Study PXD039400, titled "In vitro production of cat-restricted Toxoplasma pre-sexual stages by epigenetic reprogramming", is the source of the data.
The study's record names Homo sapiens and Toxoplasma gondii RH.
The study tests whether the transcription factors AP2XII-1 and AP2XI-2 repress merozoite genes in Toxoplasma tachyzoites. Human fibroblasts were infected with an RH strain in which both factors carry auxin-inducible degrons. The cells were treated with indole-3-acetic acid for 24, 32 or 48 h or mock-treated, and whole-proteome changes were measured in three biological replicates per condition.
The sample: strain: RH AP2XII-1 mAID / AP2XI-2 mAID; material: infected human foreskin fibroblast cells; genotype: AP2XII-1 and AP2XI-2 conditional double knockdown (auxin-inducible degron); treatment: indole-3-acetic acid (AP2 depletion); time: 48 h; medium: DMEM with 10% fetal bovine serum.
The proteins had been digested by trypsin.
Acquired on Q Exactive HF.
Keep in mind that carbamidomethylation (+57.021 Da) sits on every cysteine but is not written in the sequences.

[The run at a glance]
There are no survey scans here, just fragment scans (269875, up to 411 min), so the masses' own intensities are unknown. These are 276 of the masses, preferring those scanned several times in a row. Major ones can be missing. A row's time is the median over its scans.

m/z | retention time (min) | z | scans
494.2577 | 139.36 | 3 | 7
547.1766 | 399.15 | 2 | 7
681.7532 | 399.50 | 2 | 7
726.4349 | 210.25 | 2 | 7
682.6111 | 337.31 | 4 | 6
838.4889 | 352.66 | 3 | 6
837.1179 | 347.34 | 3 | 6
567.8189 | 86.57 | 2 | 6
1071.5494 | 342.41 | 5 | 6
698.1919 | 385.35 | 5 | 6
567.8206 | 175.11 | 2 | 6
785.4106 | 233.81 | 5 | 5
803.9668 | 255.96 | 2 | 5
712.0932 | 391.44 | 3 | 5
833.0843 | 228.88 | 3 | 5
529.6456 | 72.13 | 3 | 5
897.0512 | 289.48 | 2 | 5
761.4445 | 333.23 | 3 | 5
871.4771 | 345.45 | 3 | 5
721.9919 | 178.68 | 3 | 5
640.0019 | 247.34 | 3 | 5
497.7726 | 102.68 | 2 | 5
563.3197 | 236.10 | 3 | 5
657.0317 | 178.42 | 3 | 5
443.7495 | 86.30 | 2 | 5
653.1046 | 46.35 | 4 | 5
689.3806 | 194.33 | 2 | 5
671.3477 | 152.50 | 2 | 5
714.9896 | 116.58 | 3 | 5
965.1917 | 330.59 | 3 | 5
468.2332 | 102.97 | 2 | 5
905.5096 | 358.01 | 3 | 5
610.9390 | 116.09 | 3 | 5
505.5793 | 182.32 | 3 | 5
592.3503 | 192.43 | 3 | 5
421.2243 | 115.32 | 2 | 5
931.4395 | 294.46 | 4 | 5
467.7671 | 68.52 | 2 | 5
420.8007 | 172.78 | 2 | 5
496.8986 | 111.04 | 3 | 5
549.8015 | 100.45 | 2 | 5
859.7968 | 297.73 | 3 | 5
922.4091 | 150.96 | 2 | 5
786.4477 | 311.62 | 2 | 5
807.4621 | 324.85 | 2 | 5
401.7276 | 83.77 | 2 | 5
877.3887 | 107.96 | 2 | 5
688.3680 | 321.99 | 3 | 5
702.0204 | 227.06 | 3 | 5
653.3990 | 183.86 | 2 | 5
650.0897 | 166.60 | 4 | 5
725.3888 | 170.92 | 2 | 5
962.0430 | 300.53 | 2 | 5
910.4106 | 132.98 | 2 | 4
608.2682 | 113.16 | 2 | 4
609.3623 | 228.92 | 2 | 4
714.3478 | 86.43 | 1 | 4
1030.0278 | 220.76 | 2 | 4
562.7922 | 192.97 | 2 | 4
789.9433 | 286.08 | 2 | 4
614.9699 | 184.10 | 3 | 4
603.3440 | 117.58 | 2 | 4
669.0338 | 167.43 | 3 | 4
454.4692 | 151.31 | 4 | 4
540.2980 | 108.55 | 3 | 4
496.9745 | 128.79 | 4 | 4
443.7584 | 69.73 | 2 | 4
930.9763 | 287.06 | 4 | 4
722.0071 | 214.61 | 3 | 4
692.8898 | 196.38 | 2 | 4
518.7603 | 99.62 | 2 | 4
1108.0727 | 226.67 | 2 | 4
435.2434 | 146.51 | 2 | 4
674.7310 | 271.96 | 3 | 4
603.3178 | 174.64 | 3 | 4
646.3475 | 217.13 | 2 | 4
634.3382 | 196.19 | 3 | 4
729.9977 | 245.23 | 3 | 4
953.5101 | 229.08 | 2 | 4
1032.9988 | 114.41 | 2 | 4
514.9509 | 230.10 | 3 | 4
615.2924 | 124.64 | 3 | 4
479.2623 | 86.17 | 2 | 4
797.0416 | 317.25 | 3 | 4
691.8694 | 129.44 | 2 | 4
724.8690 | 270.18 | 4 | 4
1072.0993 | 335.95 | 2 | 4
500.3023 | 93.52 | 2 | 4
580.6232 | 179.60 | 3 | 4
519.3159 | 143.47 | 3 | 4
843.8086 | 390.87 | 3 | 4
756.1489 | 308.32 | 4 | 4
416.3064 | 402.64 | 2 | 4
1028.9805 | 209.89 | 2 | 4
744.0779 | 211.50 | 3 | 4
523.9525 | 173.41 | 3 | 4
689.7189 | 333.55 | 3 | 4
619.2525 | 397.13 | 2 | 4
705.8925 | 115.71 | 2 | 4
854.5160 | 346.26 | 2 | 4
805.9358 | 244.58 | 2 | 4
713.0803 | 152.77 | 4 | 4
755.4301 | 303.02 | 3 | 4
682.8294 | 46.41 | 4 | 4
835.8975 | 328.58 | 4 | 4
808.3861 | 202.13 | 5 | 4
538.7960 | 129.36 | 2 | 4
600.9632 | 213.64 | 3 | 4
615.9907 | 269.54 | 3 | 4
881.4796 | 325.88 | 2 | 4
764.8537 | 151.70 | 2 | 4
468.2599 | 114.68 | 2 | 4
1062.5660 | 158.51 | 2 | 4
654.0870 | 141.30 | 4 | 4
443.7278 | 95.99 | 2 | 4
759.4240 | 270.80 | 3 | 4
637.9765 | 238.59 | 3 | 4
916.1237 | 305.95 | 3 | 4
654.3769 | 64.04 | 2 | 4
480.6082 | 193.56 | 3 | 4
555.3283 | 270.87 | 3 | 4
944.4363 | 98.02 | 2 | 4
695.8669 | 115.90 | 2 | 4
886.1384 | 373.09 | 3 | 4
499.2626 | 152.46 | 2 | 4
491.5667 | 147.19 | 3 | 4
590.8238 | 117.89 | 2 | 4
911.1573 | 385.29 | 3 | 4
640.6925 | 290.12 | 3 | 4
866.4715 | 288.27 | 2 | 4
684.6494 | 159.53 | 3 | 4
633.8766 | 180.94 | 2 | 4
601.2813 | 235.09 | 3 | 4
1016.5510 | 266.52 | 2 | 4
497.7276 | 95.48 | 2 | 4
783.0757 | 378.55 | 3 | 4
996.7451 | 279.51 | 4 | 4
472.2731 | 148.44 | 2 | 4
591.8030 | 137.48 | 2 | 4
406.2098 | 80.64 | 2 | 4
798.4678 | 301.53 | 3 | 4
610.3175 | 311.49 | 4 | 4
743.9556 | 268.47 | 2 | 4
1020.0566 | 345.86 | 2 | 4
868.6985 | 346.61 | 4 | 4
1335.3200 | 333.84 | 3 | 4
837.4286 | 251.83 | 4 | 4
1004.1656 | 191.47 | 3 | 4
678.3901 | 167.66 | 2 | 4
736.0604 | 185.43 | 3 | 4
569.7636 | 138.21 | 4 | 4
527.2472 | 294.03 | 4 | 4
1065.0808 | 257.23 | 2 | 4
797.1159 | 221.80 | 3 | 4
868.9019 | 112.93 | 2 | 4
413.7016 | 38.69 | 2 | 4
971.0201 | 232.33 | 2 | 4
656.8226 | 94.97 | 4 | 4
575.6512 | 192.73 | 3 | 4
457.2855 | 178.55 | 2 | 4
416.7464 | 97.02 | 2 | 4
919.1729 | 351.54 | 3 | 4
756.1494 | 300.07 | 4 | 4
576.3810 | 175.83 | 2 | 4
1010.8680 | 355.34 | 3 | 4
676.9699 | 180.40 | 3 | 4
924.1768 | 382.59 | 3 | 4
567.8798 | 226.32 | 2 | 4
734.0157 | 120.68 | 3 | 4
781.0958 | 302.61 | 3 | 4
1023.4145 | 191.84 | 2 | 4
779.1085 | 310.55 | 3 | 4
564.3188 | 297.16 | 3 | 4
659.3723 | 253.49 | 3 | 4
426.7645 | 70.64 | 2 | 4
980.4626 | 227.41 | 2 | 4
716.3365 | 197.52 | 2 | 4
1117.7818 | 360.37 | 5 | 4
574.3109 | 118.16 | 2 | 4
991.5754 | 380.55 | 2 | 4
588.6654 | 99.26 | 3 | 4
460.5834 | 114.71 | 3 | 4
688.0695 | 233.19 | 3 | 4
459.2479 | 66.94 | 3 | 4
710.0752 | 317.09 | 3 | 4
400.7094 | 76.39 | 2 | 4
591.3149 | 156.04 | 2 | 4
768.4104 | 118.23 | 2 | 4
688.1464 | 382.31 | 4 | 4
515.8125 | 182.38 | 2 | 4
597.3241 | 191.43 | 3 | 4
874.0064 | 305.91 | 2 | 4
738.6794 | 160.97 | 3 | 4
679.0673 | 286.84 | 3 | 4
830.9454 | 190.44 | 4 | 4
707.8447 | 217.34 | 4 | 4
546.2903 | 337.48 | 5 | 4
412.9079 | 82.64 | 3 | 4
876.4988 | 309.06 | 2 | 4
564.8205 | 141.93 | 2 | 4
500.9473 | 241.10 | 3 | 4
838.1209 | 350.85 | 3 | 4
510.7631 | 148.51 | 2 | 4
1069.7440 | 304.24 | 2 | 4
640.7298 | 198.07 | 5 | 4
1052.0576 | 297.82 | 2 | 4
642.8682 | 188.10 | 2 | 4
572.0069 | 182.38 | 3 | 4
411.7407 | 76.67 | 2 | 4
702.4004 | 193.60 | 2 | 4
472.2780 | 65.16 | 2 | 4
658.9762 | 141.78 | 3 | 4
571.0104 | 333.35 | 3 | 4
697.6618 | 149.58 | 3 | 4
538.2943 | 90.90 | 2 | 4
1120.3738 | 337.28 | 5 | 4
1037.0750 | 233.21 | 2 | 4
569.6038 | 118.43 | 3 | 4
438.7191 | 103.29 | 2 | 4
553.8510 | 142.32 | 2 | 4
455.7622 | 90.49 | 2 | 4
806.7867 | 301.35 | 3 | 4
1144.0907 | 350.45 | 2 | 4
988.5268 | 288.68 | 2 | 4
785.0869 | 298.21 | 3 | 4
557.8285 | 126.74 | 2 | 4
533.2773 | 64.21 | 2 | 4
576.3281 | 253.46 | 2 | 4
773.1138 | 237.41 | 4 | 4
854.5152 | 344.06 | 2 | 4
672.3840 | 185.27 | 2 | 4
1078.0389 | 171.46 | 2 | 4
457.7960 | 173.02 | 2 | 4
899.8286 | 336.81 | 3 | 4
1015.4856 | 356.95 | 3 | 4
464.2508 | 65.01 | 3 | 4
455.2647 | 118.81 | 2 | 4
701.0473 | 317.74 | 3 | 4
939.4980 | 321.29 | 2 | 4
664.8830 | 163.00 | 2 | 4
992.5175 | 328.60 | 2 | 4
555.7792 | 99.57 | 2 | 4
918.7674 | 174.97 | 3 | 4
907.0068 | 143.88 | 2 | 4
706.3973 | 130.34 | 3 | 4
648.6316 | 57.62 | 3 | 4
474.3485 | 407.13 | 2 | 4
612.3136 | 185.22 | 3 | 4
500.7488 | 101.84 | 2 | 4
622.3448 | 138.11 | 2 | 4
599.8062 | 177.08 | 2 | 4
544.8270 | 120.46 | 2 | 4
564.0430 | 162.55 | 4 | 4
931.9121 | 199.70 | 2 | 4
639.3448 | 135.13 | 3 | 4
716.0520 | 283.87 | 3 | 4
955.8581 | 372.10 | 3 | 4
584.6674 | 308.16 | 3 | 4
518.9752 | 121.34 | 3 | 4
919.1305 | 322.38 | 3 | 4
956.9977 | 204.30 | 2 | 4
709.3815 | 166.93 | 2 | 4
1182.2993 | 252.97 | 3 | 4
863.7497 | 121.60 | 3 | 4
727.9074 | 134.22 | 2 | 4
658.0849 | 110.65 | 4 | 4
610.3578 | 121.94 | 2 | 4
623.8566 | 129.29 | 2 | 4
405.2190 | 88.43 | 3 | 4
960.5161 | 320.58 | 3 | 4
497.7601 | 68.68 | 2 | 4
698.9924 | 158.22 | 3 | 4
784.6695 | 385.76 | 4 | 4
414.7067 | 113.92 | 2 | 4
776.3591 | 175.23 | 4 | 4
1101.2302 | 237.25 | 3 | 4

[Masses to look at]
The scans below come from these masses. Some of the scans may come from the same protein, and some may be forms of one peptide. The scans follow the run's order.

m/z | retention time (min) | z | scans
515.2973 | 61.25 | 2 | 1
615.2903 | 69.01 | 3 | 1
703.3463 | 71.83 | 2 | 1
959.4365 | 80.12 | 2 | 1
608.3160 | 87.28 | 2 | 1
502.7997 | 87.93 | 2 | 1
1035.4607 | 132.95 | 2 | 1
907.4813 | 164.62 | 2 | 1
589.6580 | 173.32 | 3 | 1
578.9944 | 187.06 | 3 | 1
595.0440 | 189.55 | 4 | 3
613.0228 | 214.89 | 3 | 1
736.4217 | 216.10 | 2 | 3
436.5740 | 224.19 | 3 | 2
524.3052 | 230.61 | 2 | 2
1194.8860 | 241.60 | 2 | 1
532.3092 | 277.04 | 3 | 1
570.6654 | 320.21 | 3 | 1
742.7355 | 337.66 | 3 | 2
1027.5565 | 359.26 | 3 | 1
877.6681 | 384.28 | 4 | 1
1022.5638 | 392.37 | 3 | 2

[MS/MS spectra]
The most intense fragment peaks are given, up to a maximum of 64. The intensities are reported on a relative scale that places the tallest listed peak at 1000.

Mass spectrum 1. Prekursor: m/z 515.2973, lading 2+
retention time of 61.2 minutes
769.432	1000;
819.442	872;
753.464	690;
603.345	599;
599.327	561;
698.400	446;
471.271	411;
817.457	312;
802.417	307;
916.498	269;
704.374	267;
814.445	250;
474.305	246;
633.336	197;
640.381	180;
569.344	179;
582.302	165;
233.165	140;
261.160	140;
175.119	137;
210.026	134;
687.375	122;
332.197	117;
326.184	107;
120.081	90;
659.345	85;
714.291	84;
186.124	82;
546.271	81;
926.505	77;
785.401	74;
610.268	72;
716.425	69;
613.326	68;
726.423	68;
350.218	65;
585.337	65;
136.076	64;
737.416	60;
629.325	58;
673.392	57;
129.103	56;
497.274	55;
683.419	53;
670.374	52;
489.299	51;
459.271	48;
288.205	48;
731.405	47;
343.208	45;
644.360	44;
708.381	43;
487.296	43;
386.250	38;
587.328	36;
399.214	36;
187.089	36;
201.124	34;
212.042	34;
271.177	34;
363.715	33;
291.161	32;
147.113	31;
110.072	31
Peak assignments:
ion	m/z
y1 +R	175.119
y3 +PA	343.208
y5 +GA	471.271
y6 +Q	599.327
y7 +V	698.400
y8 +A	769.432
y9 +F	916.498
b2 +LF	261.160
b3 +A	332.197
b7	687.375
y3-NH3	326.184
y6-NH3	582.302
a2	233.165
immonium F	120.081
Proposed peptide: LFAVQGAPAR (secure, 99%)
Source protein: WD domain, G-beta repeat-containing protein (BN1205_068880, B9Q8D6, Toxoplasma gondii)

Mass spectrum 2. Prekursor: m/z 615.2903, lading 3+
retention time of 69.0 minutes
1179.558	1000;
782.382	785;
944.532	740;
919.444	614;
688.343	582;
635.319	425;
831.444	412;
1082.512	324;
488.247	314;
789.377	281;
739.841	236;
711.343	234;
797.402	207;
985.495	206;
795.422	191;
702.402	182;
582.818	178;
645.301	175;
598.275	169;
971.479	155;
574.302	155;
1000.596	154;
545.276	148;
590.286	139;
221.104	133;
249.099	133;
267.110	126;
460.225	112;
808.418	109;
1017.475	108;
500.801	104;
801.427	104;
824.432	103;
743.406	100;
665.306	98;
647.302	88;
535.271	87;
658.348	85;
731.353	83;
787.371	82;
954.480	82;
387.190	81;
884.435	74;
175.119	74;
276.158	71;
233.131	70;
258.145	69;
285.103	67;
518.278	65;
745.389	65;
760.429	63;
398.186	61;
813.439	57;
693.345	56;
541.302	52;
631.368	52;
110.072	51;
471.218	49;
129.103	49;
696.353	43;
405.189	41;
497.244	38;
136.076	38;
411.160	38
Peak assignments:
ion	m/z
y1 +R	175.119
y4 +PSE	488.247
y5 +F	635.319
y6 +F	782.382
y7 +H	919.444
y7(2+)	460.225
y8 +Y	1082.512
y9 +P	1179.558
y9(2+)	590.286
y11(2+) +NQ	711.343
y12(2+) +G	739.841
y13(2+) +V	789.377
b2 +EH	267.110
b6	665.306
y4-NH3	471.218
y10-H2O(2+)	645.301
b2-H2O	249.099
b4-H2O	405.189
b6-H2O	647.302
immonium H	110.072
immonium Y	136.076
Proposed peptide: EHVGNQPYHFFPSER (secure, 99%)
Source protein: Putative transmembrane protein (BN1205_044900, B9PU35, Toxoplasma gondii)
Probable second peptide in the scan: M[+15.9949]HLEALLEEK (2+), giving y2 276.158, b2 285.103, b3 398.186, y5 631.368, y6 702.402, b7 824.432, y7 831.444, y8 944.532

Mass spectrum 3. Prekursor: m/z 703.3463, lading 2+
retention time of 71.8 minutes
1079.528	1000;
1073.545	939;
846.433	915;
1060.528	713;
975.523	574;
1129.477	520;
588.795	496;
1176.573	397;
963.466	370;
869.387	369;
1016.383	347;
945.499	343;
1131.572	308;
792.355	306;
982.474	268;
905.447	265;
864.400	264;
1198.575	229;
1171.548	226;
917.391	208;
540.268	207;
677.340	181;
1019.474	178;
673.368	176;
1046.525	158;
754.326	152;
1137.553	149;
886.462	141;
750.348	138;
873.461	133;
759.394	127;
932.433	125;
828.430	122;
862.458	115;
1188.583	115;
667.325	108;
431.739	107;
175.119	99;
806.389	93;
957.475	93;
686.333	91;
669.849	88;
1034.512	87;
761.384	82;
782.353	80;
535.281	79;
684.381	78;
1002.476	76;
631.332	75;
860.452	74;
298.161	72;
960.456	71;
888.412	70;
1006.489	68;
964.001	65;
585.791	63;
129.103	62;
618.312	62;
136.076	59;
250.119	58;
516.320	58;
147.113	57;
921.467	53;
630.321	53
Peak assignments:
ion	m/z
y1 +K	147.113
y5	667.325
y6 +D	782.353
y7 +S	869.387
y8 +L	982.474
y9 +P	1079.528
y9(2+)	540.268
y10 +P	1176.573
y10(2+)	588.795
y1-H2O	129.103
y4-NH3	535.281
y11-H2O(2+)	630.321
immonium Y	136.076
Proposed peptide: AGTPPLSDDEYLK (secure, 99%)
Source protein: DNA-damage inducible protein, putative (BN1205_041320, B9QR20, Toxoplasma gondii)

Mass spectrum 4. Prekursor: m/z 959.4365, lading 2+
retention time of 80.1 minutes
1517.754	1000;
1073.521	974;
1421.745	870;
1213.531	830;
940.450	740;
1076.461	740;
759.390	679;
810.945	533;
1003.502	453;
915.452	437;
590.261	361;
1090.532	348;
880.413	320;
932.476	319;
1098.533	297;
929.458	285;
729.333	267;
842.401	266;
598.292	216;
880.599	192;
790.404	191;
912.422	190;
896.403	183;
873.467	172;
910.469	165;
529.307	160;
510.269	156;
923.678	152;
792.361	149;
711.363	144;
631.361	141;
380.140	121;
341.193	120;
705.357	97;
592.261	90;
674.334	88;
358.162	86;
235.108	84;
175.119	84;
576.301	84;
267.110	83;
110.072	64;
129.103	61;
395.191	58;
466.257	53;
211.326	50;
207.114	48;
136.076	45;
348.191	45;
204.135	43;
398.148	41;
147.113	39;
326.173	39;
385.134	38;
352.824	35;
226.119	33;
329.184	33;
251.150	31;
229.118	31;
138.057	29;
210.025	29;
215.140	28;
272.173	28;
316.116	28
Peak assignments:
ion	m/z
y1 +K	147.113
y2 +G	204.135
y3 +H	341.193
y5 +EQ	598.292
y9	1076.461
y10 +H	1213.531
b2 +AY	235.108
b3 +L	348.191
b5 +ED	592.261
b6 +L	705.357
b7 +H	842.401
y1-H2O	129.103
a2	207.114
immonium H	110.072
immonium Y	136.076
Proposed peptide: AYLEDLHSEFDEQHGK (secure, 99%)
Source protein: Vesicle-trafficking protein SEC22b (SEC22B, O75396, Homo sapiens)

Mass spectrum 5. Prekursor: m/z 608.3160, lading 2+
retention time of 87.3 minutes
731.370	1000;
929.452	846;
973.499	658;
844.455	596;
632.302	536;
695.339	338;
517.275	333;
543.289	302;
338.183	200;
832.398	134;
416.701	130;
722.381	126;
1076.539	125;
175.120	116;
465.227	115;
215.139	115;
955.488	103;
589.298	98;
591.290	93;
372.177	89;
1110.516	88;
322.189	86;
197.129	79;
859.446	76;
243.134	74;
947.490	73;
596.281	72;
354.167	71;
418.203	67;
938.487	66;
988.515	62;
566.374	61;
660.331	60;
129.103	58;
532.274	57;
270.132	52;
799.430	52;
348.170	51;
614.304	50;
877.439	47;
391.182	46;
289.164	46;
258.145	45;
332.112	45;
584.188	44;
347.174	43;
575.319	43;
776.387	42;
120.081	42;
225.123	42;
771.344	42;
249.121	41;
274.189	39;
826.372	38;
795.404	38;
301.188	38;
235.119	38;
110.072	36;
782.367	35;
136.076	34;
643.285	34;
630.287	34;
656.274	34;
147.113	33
Peak assignments:
ion	m/z
y1 +R	175.120
y3 +GG	289.164
y4 +E	418.203
y5 +V	517.275
y6 +D	632.302
y7 +V	731.370
y8 +I	844.455
y9 +E	973.499
b2 +EL	243.134
b3 +E	372.177
y9-H2O	955.488
b2-H2O	225.123
b3-H2O	354.167
a2	215.139
Proposed peptide: ELEIVDVEGGR (secure, 99%)
Source protein: WD domain, G-beta repeat-containing protein (BN1205_068880, B9Q8D6, Toxoplasma gondii)

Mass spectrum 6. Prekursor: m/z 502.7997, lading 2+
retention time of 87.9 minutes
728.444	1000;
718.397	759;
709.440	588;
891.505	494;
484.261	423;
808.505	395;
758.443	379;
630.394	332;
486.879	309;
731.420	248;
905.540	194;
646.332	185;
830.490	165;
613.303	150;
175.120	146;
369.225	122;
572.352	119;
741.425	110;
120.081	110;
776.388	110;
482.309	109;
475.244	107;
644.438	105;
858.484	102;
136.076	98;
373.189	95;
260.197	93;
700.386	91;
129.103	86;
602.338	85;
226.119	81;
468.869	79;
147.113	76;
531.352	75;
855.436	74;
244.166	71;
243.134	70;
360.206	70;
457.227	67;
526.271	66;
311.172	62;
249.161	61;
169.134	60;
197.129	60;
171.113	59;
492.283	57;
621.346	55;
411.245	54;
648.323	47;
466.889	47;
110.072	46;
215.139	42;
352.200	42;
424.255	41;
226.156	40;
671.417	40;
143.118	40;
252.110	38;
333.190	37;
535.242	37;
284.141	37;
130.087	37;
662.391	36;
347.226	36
Peak assignments:
ion	m/z
y1 +R	175.120
y5	572.352
y6 +V	671.417
y7 +G	728.444
y8 +Y	891.505
b7	731.420
b8 +V	830.490
a2	249.161
immonium Y	136.076
Proposed peptide: IYGVQLGVR (probable, 90%)
Source protein: ATP-dependent RNA helicase, putative (BN1205_012820, B9PYG5, Toxoplasma gondii)

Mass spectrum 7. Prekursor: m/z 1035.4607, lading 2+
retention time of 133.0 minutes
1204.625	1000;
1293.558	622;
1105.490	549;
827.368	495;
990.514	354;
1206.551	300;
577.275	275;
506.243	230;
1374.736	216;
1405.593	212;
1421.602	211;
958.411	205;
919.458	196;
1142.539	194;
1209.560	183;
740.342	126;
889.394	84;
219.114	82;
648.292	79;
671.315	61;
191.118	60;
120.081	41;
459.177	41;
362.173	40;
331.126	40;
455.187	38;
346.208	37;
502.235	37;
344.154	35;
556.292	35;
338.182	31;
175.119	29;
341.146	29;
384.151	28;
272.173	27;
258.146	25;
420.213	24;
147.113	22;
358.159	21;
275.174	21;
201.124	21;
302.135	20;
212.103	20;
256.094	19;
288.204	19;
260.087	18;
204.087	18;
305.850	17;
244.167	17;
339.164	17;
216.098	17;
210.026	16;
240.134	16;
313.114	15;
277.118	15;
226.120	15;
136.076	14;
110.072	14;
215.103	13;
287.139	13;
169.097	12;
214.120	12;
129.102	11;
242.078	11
Peak assignments:
ion	m/z
y1 +K	147.113
y2 +Q	275.174
y3 +A	346.208
y4 +C	506.243
y5 +A	577.275
y6 +Y	740.342
y7 +S	827.368
y8 +M	958.411
y9 +F	1105.490
y10 +T	1206.551
y11 +S	1293.558
y12 +Q	1421.602
b2 +AF	219.114
b7	648.292
y1-H2O	129.102
y2-NH3	258.146
b5-H2O	502.235
a2	191.118
internal-VD	215.103
internal-QS	216.098
internal-DSG-H2O	242.078
internal-DSG	260.087
internal-VDS	302.135
internal-DSGA	331.126
internal-SGAQ	344.154
internal-FVD	362.173
immonium F	120.081
immonium Y	136.076
Proposed peptide: AFVDSGAQSTFMSYACAQK as its M+1 isotope (secure, 99%)
Source protein: DNA-damage inducible protein, putative (BN1205_041320, B9QR20, Toxoplasma gondii)

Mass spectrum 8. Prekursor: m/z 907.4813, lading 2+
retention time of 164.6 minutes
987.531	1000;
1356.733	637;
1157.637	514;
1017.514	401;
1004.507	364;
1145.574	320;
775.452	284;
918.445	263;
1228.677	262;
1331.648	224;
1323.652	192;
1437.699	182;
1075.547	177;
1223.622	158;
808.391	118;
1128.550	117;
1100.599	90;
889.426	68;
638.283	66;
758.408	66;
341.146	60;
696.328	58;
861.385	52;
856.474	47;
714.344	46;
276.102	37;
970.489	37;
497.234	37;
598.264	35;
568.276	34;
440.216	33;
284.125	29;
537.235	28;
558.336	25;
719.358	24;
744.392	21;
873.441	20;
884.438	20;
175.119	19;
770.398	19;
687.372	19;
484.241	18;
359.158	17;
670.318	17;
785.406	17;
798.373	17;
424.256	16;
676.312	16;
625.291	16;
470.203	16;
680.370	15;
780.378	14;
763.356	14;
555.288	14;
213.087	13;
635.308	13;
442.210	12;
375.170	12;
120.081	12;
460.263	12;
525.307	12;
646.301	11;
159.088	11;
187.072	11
Peak assignments:
ion	m/z
y1 +R	175.119
y7	775.452
y9 +PD	987.531
y11 +GI	1157.637
y12 +A	1228.677
y14 +GA	1356.733
b2 +DA	187.072
b4 +AT	359.158
b9	714.344
b4-H2O	341.146
b5-H2O	440.216
b6-H2O	497.234
b7-H2O	568.276
b9-H2O	696.328
internal-PD	213.087
Proposed peptide: DAATVGAAGIPDGSMILVR (secure, 99%)
Source protein: DNA-damage inducible protein, putative (BN1205_041320, B9QR20, Toxoplasma gondii)
Probable second peptide in the scan: AGM[+15.9949]VLTFAPVGLTTECK (2+), giving b3 276.102, b4 375.170, y4 537.235, y5 638.283, y7 808.391, y9 1004.507, y10 1075.547

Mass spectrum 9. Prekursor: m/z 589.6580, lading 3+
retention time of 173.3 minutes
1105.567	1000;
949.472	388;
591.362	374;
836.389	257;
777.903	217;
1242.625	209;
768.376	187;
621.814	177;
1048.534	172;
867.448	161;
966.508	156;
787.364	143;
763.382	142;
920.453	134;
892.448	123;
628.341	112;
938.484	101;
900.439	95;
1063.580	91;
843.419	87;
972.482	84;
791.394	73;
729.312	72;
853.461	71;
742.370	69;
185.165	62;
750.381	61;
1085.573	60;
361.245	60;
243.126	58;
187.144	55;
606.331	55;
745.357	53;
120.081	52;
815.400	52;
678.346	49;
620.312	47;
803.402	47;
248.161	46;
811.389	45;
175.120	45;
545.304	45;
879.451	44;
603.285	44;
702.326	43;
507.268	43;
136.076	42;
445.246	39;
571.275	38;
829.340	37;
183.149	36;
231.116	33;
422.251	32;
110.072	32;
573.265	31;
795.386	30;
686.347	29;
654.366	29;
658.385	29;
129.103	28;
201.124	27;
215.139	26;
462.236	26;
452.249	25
Peak assignments:
ion	m/z
y1 +R	175.120
y4 +W[+31.9898]NL	620.312
y6 +SE	836.389
y7 +I	949.472
y8 +V	1048.534
y9 +G	1105.567
y10 +H	1242.625
y10(2+)	621.814
y11(2+) +L	678.346
y14(2+) +AAG	777.903
y4-NH3	603.285
a2	185.165
internal-IS	201.124
immonium H	110.072
Proposed peptide: LVAAGLHGVISEW[+31.9898]NLR (probable, 85%)
Source protein: WD domain, G-beta repeat-containing protein (BN1205_068880, B9Q8D6, Toxoplasma gondii)

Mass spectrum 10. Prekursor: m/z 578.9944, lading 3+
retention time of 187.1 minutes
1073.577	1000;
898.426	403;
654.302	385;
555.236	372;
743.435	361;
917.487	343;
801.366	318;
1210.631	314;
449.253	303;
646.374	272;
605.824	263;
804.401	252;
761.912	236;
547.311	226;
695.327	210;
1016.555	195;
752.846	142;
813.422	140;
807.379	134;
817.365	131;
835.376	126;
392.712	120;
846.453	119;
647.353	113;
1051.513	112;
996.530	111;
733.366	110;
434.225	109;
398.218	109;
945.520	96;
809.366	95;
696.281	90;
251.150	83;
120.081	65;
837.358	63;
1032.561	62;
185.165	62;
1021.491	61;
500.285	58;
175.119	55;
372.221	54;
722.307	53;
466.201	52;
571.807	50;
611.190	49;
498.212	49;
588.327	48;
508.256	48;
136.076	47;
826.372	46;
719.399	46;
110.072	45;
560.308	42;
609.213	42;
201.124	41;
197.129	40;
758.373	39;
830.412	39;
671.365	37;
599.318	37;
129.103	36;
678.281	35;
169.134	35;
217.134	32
Against scan 9, this peptide measures about 31.99 Da lighter. Recurring here: scan 9's y1. Shifted by that mass: scan 9's y4 to 588.327, y6 to 804.401, y7 to 917.487, y8 to 1016.555, y9 to 1073.577.
Peak assignments:
ion	m/z
y1 +R	175.119
y4 +WNL	588.327
y6 +SE	804.401
y7 +I	917.487
y8 +V	1016.555
y9 +G	1073.577
y10 +H	1210.631
y10(2+)	605.824
y14(2+)	761.912
a2	185.165
immonium H	110.072
Proposed peptide: LVAAGLHGVISEWNLR (secure, 99%)
Source protein: WD domain, G-beta repeat-containing protein (BN1205_068880, B9Q8D6, Toxoplasma gondii)

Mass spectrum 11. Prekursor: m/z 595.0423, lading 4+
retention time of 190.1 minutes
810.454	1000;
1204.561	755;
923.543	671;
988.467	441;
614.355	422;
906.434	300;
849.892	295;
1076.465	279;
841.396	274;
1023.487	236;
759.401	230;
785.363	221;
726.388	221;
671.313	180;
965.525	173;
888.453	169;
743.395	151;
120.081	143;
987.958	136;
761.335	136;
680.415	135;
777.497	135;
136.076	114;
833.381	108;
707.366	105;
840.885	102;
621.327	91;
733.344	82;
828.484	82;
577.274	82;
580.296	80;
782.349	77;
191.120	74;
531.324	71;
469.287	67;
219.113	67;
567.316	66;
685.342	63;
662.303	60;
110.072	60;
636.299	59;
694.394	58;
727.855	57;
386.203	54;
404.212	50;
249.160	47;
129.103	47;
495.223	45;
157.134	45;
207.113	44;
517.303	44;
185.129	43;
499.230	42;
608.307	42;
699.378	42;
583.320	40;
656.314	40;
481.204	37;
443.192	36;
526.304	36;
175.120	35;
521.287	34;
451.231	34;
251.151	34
Peak assignments:
ion	m/z
y4	469.287
y6 +EQ	726.388
y10	1204.561
y11(2+) +H	671.313
y12(2+) +L	727.855
y13(2+) +D	785.363
y14(2+) +E	849.892
y15(2+) +L	906.434
y16(2+) +Y	987.958
y17(2+) +A	1023.487
b2 +LA	185.129
y1-H2O	129.103
y11-H2O(2+)	662.303
y14-H2O(2+)	840.885
a2	157.134
internal-EDLH	495.223
immonium H	110.072
immonium F	120.081
immonium Y	136.076
Proposed peptide: LAFAYLEDLHSEFDEQHGKK (secure, 99%)
Source protein: Vesicle-trafficking protein SEC22b (SEC22B, O75396, Homo sapiens)

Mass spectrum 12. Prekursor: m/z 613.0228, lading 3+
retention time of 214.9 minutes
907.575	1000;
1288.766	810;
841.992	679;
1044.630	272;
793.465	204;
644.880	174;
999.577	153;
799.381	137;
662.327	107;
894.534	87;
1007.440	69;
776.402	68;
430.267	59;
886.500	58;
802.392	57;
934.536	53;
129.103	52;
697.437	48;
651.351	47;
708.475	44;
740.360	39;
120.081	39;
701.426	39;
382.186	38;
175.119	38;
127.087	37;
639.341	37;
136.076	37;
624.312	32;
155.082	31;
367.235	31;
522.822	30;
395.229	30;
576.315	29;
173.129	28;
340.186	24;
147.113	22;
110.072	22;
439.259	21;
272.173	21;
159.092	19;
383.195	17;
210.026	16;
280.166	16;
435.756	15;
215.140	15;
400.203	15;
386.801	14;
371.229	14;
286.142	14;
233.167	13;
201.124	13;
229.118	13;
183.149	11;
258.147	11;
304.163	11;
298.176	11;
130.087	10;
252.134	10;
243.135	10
Peak assignments:
ion	m/z
y1 +R	175.119
y2 +P	272.173
y7	697.437
y9 +PL	907.575
y10 +H	1044.630
y10(2+)	522.822
y12 +PF	1288.766
y12(2+)	644.880
y13(2+) +L	701.426
y15(2+) +PS	793.465
y16(2+) +P	841.992
b2 +GP	155.082
b3 +P	252.134
a2	127.087
internal-SL-CO	173.129
internal-SL	201.124
internal-PSL-H2O	280.166
internal-PSL	298.176
internal-PFH	382.186
internal-PPSL	395.229
immonium H	110.072
immonium F	120.081
Proposed peptide: GPPPSLPFHPLAAGILPR (secure, 99%)
Source protein: WD domain, G-beta repeat-containing protein (BN1205_068880, B9Q8D6, Toxoplasma gondii)

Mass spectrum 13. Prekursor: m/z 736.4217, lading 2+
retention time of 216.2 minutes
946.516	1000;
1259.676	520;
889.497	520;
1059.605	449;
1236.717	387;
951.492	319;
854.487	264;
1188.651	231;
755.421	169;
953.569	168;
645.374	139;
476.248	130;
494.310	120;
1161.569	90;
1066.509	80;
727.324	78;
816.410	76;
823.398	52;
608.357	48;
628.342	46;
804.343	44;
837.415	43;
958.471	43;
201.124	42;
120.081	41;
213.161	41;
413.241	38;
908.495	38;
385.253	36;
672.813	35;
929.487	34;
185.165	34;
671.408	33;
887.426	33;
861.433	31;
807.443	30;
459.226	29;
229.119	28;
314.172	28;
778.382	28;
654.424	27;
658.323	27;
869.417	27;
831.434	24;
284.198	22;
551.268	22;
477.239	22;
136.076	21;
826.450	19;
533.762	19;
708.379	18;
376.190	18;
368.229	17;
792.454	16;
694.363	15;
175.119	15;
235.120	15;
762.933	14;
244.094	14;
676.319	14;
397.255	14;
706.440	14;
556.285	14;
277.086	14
Peak assignments:
ion	m/z
y1 +R	175.119
y3 +PI	385.253
y5 +PY	645.374
y7 +PF	889.497
y8 +G	946.516
y9 +L	1059.605
y10 +E	1188.651
y11 +A	1259.676
b2 +VL	213.161
b3 +A	284.198
b4 +E	413.241
y3-NH3	368.229
y5-NH3	628.342
y8-NH3	929.487
a2	185.165
internal-LAE	314.172
immonium F	120.081
immonium Y	136.076
Proposed peptide: VLAELGPFPYPIR (secure, 99%)
Source protein: WD domain, G-beta repeat-containing protein (BN1205_068880, B9Q8D6, Toxoplasma gondii)
Probable second peptide in the scan: DLFAM[+15.9949]ESYPSVVVFNPHLK (3+), giving b2 229.119, b3 376.190, y3 397.255, y4 494.310, y5 608.357, y6 755.421, y7 854.487, y11 1236.717

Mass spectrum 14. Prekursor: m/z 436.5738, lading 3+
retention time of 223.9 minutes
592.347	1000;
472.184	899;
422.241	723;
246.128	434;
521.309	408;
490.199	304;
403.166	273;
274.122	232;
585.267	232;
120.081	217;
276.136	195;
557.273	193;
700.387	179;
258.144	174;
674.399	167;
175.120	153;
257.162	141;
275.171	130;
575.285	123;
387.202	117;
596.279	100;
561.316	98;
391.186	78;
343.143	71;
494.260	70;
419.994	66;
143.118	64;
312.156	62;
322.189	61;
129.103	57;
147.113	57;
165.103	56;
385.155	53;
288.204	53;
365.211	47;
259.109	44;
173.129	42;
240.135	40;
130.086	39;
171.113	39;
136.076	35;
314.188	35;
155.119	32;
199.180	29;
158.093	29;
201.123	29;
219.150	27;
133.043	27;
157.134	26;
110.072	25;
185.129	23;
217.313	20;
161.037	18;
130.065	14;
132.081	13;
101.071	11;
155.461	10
Peak assignments:
ion	m/z
y1 +K	147.113
y2 +Q	275.171
y3 +F	422.241
y4 +V	521.309
y5 +A	592.347
b2 +CI	274.122
b3 +E	403.166
b4 +S	490.199
y1-H2O	129.103
y1-NH3	130.086
y2-H2O	257.162
y2-NH3	258.144
b3-H2O	385.155
b4-H2O	472.184
b5-H2O	585.267
a1	133.043
a2	246.128
internal-AV-CO	143.118
internal-IA-CO	157.134
internal-AV	171.113
internal-SL-CO	173.129
internal-IA	185.129
internal-SL	201.123
internal-FQ	276.136
immonium Q	101.071
immonium F	120.081
Proposed peptide: CIESLIAVFQK (secure, 99%)
Source protein: Protein S100-A11 (S100A11, P31949, Homo sapiens)

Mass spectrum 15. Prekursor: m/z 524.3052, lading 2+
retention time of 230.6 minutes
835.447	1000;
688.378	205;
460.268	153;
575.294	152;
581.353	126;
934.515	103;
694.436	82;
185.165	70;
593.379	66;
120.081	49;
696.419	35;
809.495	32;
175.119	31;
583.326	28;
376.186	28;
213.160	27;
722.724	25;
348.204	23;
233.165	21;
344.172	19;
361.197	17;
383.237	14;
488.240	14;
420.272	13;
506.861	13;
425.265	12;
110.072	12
Peak assignments:
ion	m/z
y1 +R	175.119
y2 +W	361.197
y3 +V	460.268
y4 +D	575.294
y5 +L	688.378
y6 +F	835.447
y7 +V	934.515
b2 +LV	213.160
y2-NH3	344.172
a2	185.165
internal-FLD	376.186
immonium F	120.081
Proposed peptide: LVFLDVWR (secure, 99%)
Source protein: WD domain, G-beta repeat-containing protein (BN1205_068880, B9Q8D6, Toxoplasma gondii)

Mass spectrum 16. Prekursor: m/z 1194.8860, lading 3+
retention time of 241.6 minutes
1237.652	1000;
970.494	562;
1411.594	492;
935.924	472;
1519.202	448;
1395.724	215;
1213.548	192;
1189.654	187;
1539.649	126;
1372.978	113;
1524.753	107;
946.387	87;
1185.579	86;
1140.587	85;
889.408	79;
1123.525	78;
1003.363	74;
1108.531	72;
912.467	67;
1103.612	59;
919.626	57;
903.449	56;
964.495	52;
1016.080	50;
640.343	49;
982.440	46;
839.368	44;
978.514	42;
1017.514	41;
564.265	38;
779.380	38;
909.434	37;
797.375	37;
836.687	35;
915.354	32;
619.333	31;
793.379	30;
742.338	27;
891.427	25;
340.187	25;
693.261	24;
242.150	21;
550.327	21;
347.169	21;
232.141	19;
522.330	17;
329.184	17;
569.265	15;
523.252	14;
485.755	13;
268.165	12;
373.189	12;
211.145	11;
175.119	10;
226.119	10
Peak assignments:
ion	m/z
y1 +R	175.119
y2 +G	232.141
y3 +D	347.169
y6 +ACD	693.261
y13	1411.594
y15 +GA	1539.649
y18(2+) +PPH	935.924
y30(2+)	1519.202
b2 +IQ	242.150
b3 +S	329.184
internal-GAP	226.119
Proposed peptide: IQSESPSYGGAIFSLSSPPHGAPANFFAAACDDGR as its M+1 isotope (probable, 90%)
Source protein: WD domain, G-beta repeat-containing protein (BN1205_068880, B9Q8D6, Toxoplasma gondii)

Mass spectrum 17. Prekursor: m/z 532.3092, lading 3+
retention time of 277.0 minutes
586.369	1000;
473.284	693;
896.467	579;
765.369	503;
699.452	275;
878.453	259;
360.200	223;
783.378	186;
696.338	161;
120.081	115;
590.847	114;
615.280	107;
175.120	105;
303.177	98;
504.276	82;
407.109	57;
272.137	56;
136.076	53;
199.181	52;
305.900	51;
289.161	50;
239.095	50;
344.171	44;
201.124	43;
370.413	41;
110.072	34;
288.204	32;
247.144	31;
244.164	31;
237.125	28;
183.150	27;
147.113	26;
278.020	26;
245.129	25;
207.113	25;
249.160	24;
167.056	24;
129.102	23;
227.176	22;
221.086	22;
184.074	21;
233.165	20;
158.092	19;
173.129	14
Peak assignments:
ion	m/z
y1 +R	175.120
y2 +N	289.161
y3 +A	360.200
y4 +L	473.284
y5 +L	586.369
y6 +L	699.452
b8	783.378
b9 +L	896.467
y1-NH3	158.092
y2-NH3	272.137
b8-H2O	765.369
b9-H2O	878.453
internal-LS-CO	173.129
internal-LL-CO	199.181
internal-LS	201.124
internal-LL	227.176
immonium H	110.072
immonium F	120.081
Proposed peptide: SPGHGFLSLLLLANR (secure, 99%)
Source protein: WD domain, G-beta repeat-containing protein (BN1205_068880, B9Q8D6, Toxoplasma gondii)

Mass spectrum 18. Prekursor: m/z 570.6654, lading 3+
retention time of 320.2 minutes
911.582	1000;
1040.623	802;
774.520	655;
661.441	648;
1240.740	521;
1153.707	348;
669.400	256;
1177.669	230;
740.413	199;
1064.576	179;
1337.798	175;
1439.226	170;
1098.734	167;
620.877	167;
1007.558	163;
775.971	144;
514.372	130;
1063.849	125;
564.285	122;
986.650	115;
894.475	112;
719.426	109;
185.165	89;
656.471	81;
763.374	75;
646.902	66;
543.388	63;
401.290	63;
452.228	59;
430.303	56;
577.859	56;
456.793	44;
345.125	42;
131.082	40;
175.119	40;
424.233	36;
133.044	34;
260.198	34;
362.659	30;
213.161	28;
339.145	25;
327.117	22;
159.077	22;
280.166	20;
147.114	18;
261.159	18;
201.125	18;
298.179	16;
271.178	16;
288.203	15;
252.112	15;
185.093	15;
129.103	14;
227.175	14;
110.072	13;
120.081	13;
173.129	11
Peak assignments:
ion	m/z
y1 +R	175.119
y2 +L	288.203
y3 +L	401.290
y4 +I	514.372
y5 +F	661.441
y6 +L	774.520
y7 +H	911.582
y8 +E	1040.623
y9 +L	1153.707
y10 +S	1240.740
y10(2+)	620.877
y11 +P	1337.798
y11(2+)	669.400
b2 +LV	213.161
y2-NH3	271.178
y12-H2O(2+)	740.413
b4-H2O	452.228
a2	185.165
internal-SL-CO	173.129
internal-PS	185.093
internal-SL	201.125
internal-IL	227.175
internal-LF	261.159
internal-PSL-H2O	280.166
internal-PSL	298.179
internal-CPS	345.125
immonium H	110.072
immonium F	120.081
immonium C(cam)	133.044
Proposed peptide: LVCPSLEHLFILLR (secure, 99%)
Source protein: Putative transmembrane protein (BN1205_044900, B9PU35, Toxoplasma gondii)

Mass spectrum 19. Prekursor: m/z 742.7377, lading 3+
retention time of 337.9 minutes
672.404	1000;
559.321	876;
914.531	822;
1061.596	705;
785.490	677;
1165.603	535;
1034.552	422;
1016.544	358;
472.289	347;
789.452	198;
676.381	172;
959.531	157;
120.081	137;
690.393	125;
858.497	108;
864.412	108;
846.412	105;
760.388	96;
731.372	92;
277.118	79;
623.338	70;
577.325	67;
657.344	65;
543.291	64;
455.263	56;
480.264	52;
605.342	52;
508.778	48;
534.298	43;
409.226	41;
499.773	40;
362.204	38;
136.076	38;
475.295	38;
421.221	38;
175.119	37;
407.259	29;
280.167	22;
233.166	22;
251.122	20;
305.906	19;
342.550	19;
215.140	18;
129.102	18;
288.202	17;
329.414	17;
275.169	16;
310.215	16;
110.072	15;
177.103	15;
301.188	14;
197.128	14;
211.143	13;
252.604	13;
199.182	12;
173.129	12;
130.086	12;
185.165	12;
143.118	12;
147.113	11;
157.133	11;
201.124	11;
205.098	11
Peak assignments:
ion	m/z
y1 +R	175.119
y2 +L	288.202
y4 +PS	472.289
y5 +S	559.321
y5(2+)	280.167
y6 +L	672.404
y7 +L	785.490
y8 +E	914.531
y9 +F	1061.596
b2 +VP	197.128
b4 +HS	421.221
b5 +L	534.298
b6 +A	605.342
b7 +A	676.381
b8 +L	789.452
b11 +STG	1034.552
b12 +M	1165.603
y4-NH3	455.263
b9-H2O	858.497
b10-H2O	959.531
b10-H2O(2+)	480.264
b11-H2O	1016.544
b11-H2O(2+)	508.778
internal-SL-CO	173.129
internal-SL	201.124
internal-FE	277.118
immonium H	110.072
immonium F	120.081
Proposed peptide: VPHSLAALSTGMFELLSPSLR (secure, 99%)
Source protein: WD domain, G-beta repeat-containing protein (BN1205_068880, B9Q8D6, Toxoplasma gondii)

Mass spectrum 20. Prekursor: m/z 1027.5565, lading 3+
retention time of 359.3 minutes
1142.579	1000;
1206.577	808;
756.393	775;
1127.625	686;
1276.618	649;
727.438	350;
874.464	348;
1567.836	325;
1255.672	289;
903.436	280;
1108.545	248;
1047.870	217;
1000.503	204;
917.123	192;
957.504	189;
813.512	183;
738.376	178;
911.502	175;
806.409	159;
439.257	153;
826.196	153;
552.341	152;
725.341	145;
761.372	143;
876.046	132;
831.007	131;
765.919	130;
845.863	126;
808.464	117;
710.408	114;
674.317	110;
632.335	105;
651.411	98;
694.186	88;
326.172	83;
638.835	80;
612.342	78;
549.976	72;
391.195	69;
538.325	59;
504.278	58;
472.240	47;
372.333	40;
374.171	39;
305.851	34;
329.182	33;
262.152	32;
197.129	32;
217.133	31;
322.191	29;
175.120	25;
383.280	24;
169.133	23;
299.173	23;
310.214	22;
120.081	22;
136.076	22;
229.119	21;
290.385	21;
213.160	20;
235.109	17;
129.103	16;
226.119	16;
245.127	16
Peak assignments:
ion	m/z
y1 +R	175.120
y2 +S	262.152
y3 +E	391.195
y4 +I	504.278
y5 +Q	632.335
y6 +E	761.372
y7 +L	874.464
y10 +NAM[+15.9949]	1206.577
b2 +VL	213.160
b3 +P	310.214
b5 +VE	538.325
b6 +L	651.411
y2-NH3	245.127
y3-NH3	374.171
y8-CH4SO	957.504
y10-CH4SO	1142.579
y11-CH4SO	1255.672
Proposed peptide: VLPVELIGTEALQSPTLLNAM[+15.9949]LEQIESR (probable, 90%)
Source protein: Putative transmembrane protein (BN1205_044900, B9PU35, Toxoplasma gondii)

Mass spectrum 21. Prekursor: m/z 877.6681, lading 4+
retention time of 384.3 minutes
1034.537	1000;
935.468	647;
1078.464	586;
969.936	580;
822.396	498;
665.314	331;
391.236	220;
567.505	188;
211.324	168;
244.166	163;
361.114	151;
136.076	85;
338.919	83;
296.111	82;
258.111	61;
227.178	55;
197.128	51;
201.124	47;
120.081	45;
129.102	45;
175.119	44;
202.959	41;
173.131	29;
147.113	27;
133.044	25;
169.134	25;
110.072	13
Peak assignments:
ion	m/z
y1 +K	147.113
y2 +P	244.166
y3 +F	391.236
y8	935.468
y9 +V	1034.537
b17(2+)	969.936
y1-H2O	129.102
a1	133.044
internal-II	227.178
internal-EQ	258.111
immonium H	110.072
immonium F	120.081
immonium Y	136.076
Proposed peptide: CTLEAGAM[+15.9949]TFHYIIEQGVCYLVLCEAAFPK (uncertain, 60%)
Source protein: Vesicle-trafficking protein SEC22b (SEC22B, O75396, Homo sapiens), if the peptide is right

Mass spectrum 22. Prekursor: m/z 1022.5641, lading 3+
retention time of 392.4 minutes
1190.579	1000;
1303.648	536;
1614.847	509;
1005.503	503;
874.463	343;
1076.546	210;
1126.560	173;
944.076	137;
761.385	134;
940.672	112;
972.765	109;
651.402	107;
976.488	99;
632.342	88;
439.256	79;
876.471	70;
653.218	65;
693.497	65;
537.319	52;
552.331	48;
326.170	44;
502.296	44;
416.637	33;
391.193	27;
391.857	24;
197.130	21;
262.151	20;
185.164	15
Peak assignments:
ion	m/z
y2 +SR	262.151
y3 +E	391.193
y5 +QI	632.342
y6 +E	761.385
y7 +L	874.463
y8 +M	1005.503
y9 +A	1076.546
y10 +N	1190.579
y11 +L	1303.648
y14 +PTL	1614.847
b6	651.402
a2	185.164
internal-PV	197.130
internal-PVE	326.170
internal-LPVE	439.256
Proposed peptide: VLPVELIGTEALQSPTLLNAMLEQIESR as its M+1 isotope (probable, 90%)
Source protein: Putative transmembrane protein (BN1205_044900, B9PU35, Toxoplasma gondii)

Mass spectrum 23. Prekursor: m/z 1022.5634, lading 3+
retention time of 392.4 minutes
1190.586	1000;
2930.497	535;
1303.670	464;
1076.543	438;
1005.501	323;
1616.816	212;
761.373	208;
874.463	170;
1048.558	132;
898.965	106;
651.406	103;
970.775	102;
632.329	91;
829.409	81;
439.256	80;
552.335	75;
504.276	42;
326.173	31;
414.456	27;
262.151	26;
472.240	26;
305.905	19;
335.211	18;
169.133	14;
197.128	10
Peak assignments:
ion	m/z
y2 +SR	262.151
y4 +IE	504.276
y5 +Q	632.329
y6 +E	761.373
y7 +L	874.463
y8 +M	1005.501
y9 +A	1076.543
y10 +N	1190.586
y11 +L	1303.670
b6	651.406
internal-PV-CO	169.133
internal-PV	197.128
internal-PVE	326.173
internal-LPVE	439.256
internal-PVELI	552.335
Proposed peptide: VLPVELIGTEALQSPTLLNAMLEQIESR as its M+1 isotope (probable, 90%)
Source protein: Putative transmembrane protein (BN1205_044900, B9PU35, Toxoplasma gondii)

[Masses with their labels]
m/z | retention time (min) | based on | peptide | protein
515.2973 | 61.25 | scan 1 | LFAVQGAPAR | WD domain, G-beta repeat-containing protein (B9Q8D6)
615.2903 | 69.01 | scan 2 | EHVGNQPYHFFPSER | Putative transmembrane protein (B9PU35)
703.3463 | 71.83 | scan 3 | AGTPPLSDDEYLK | DNA-damage inducible protein, putative (B9QR20)
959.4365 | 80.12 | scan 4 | AYLEDLHSEFDEQHGK | SEC22B
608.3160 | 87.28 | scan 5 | ELEIVDVEGGR | WD domain, G-beta repeat-containing protein (B9Q8D6)
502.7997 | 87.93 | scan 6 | IYGVQLGVR | ATP-dependent RNA helicase, putative (B9PYG5)
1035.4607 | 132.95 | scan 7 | AFVDSGAQSTFMSYACAQK as its M+1 isotope | DNA-damage inducible protein, putative (B9QR20)
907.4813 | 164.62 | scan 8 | DAATVGAAGIPDGSMILVR | DNA-damage inducible protein, putative (B9QR20)
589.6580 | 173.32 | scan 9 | LVAAGLHGVISEW[+31.9898]NLR | WD domain, G-beta repeat-containing protein (B9Q8D6)
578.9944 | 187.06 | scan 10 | LVAAGLHGVISEWNLR | WD domain, G-beta repeat-containing protein (B9Q8D6)
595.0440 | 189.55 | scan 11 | LAFAYLEDLHSEFDEQHGKK | SEC22B
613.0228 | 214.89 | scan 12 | GPPPSLPFHPLAAGILPR | WD domain, G-beta repeat-containing protein (B9Q8D6)
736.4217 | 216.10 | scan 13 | VLAELGPFPYPIR | WD domain, G-beta repeat-containing protein (B9Q8D6)
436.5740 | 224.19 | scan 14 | CIESLIAVFQK | S100A11
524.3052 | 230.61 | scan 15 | LVFLDVWR | WD domain, G-beta repeat-containing protein (B9Q8D6)
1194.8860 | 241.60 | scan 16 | IQSESPSYGGAIFSLSSPPHGAPANFFAAACDDGR as its M+1 isotope | WD domain, G-beta repeat-containing protein (B9Q8D6)
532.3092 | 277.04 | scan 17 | SPGHGFLSLLLLANR | WD domain, G-beta repeat-containing protein (B9Q8D6)
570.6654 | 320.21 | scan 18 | LVCPSLEHLFILLR | Putative transmembrane protein (B9PU35)
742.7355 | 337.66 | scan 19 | VPHSLAALSTGMFELLSPSLR | WD domain, G-beta repeat-containing protein (B9Q8D6)
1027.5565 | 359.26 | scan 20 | VLPVELIGTEALQSPTLLNAM[+15.9949]LEQIESR | Putative transmembrane protein (B9PU35)
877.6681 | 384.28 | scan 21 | CTLEAGAM[+15.9949]TFHYIIEQGVCYLVLCEAAFPK (uncertain) | SEC22B, if the peptide is right
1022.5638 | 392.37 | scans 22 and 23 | VLPVELIGTEALQSPTLLNAMLEQIESR as its M+1 isotope | Putative transmembrane protein (B9PU35)

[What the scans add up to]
- Scans 1, 5, 9, 10, 12, 13, 15, 16, 17 and 19: 9 peptides of WD domain, G-beta repeat-containing protein (BN1205_068880, B9Q8D6, Toxoplasma gondii). These scans cover residues 123-138, 142-176, 179-188, 472-489, 585-595, 724-731, 735-747, 1111-1131 and 1249-1263 of its 1313 residues.
- Scans 2, 18, 20, 22 and 23: 3 peptides of Putative transmembrane protein (BN1205_044900, B9PU35, Toxoplasma gondii). These scans cover residues 625-652, 682-695 and 754-768 of its 877 residues.
- Scans 3, 7 and 8: 3 peptides of DNA-damage inducible protein, putative (BN1205_041320, B9QR20, Toxoplasma gondii). These scans cover residues 54-72, 168-180 and 312-330 of its 527 residues.
- Scans 4 and 11: 2 peptides of Vesicle-trafficking protein SEC22b (SEC22B, O75396, Homo sapiens). These scans cover residues 83-102 of its 215 residues. Scan 21 may belong here too.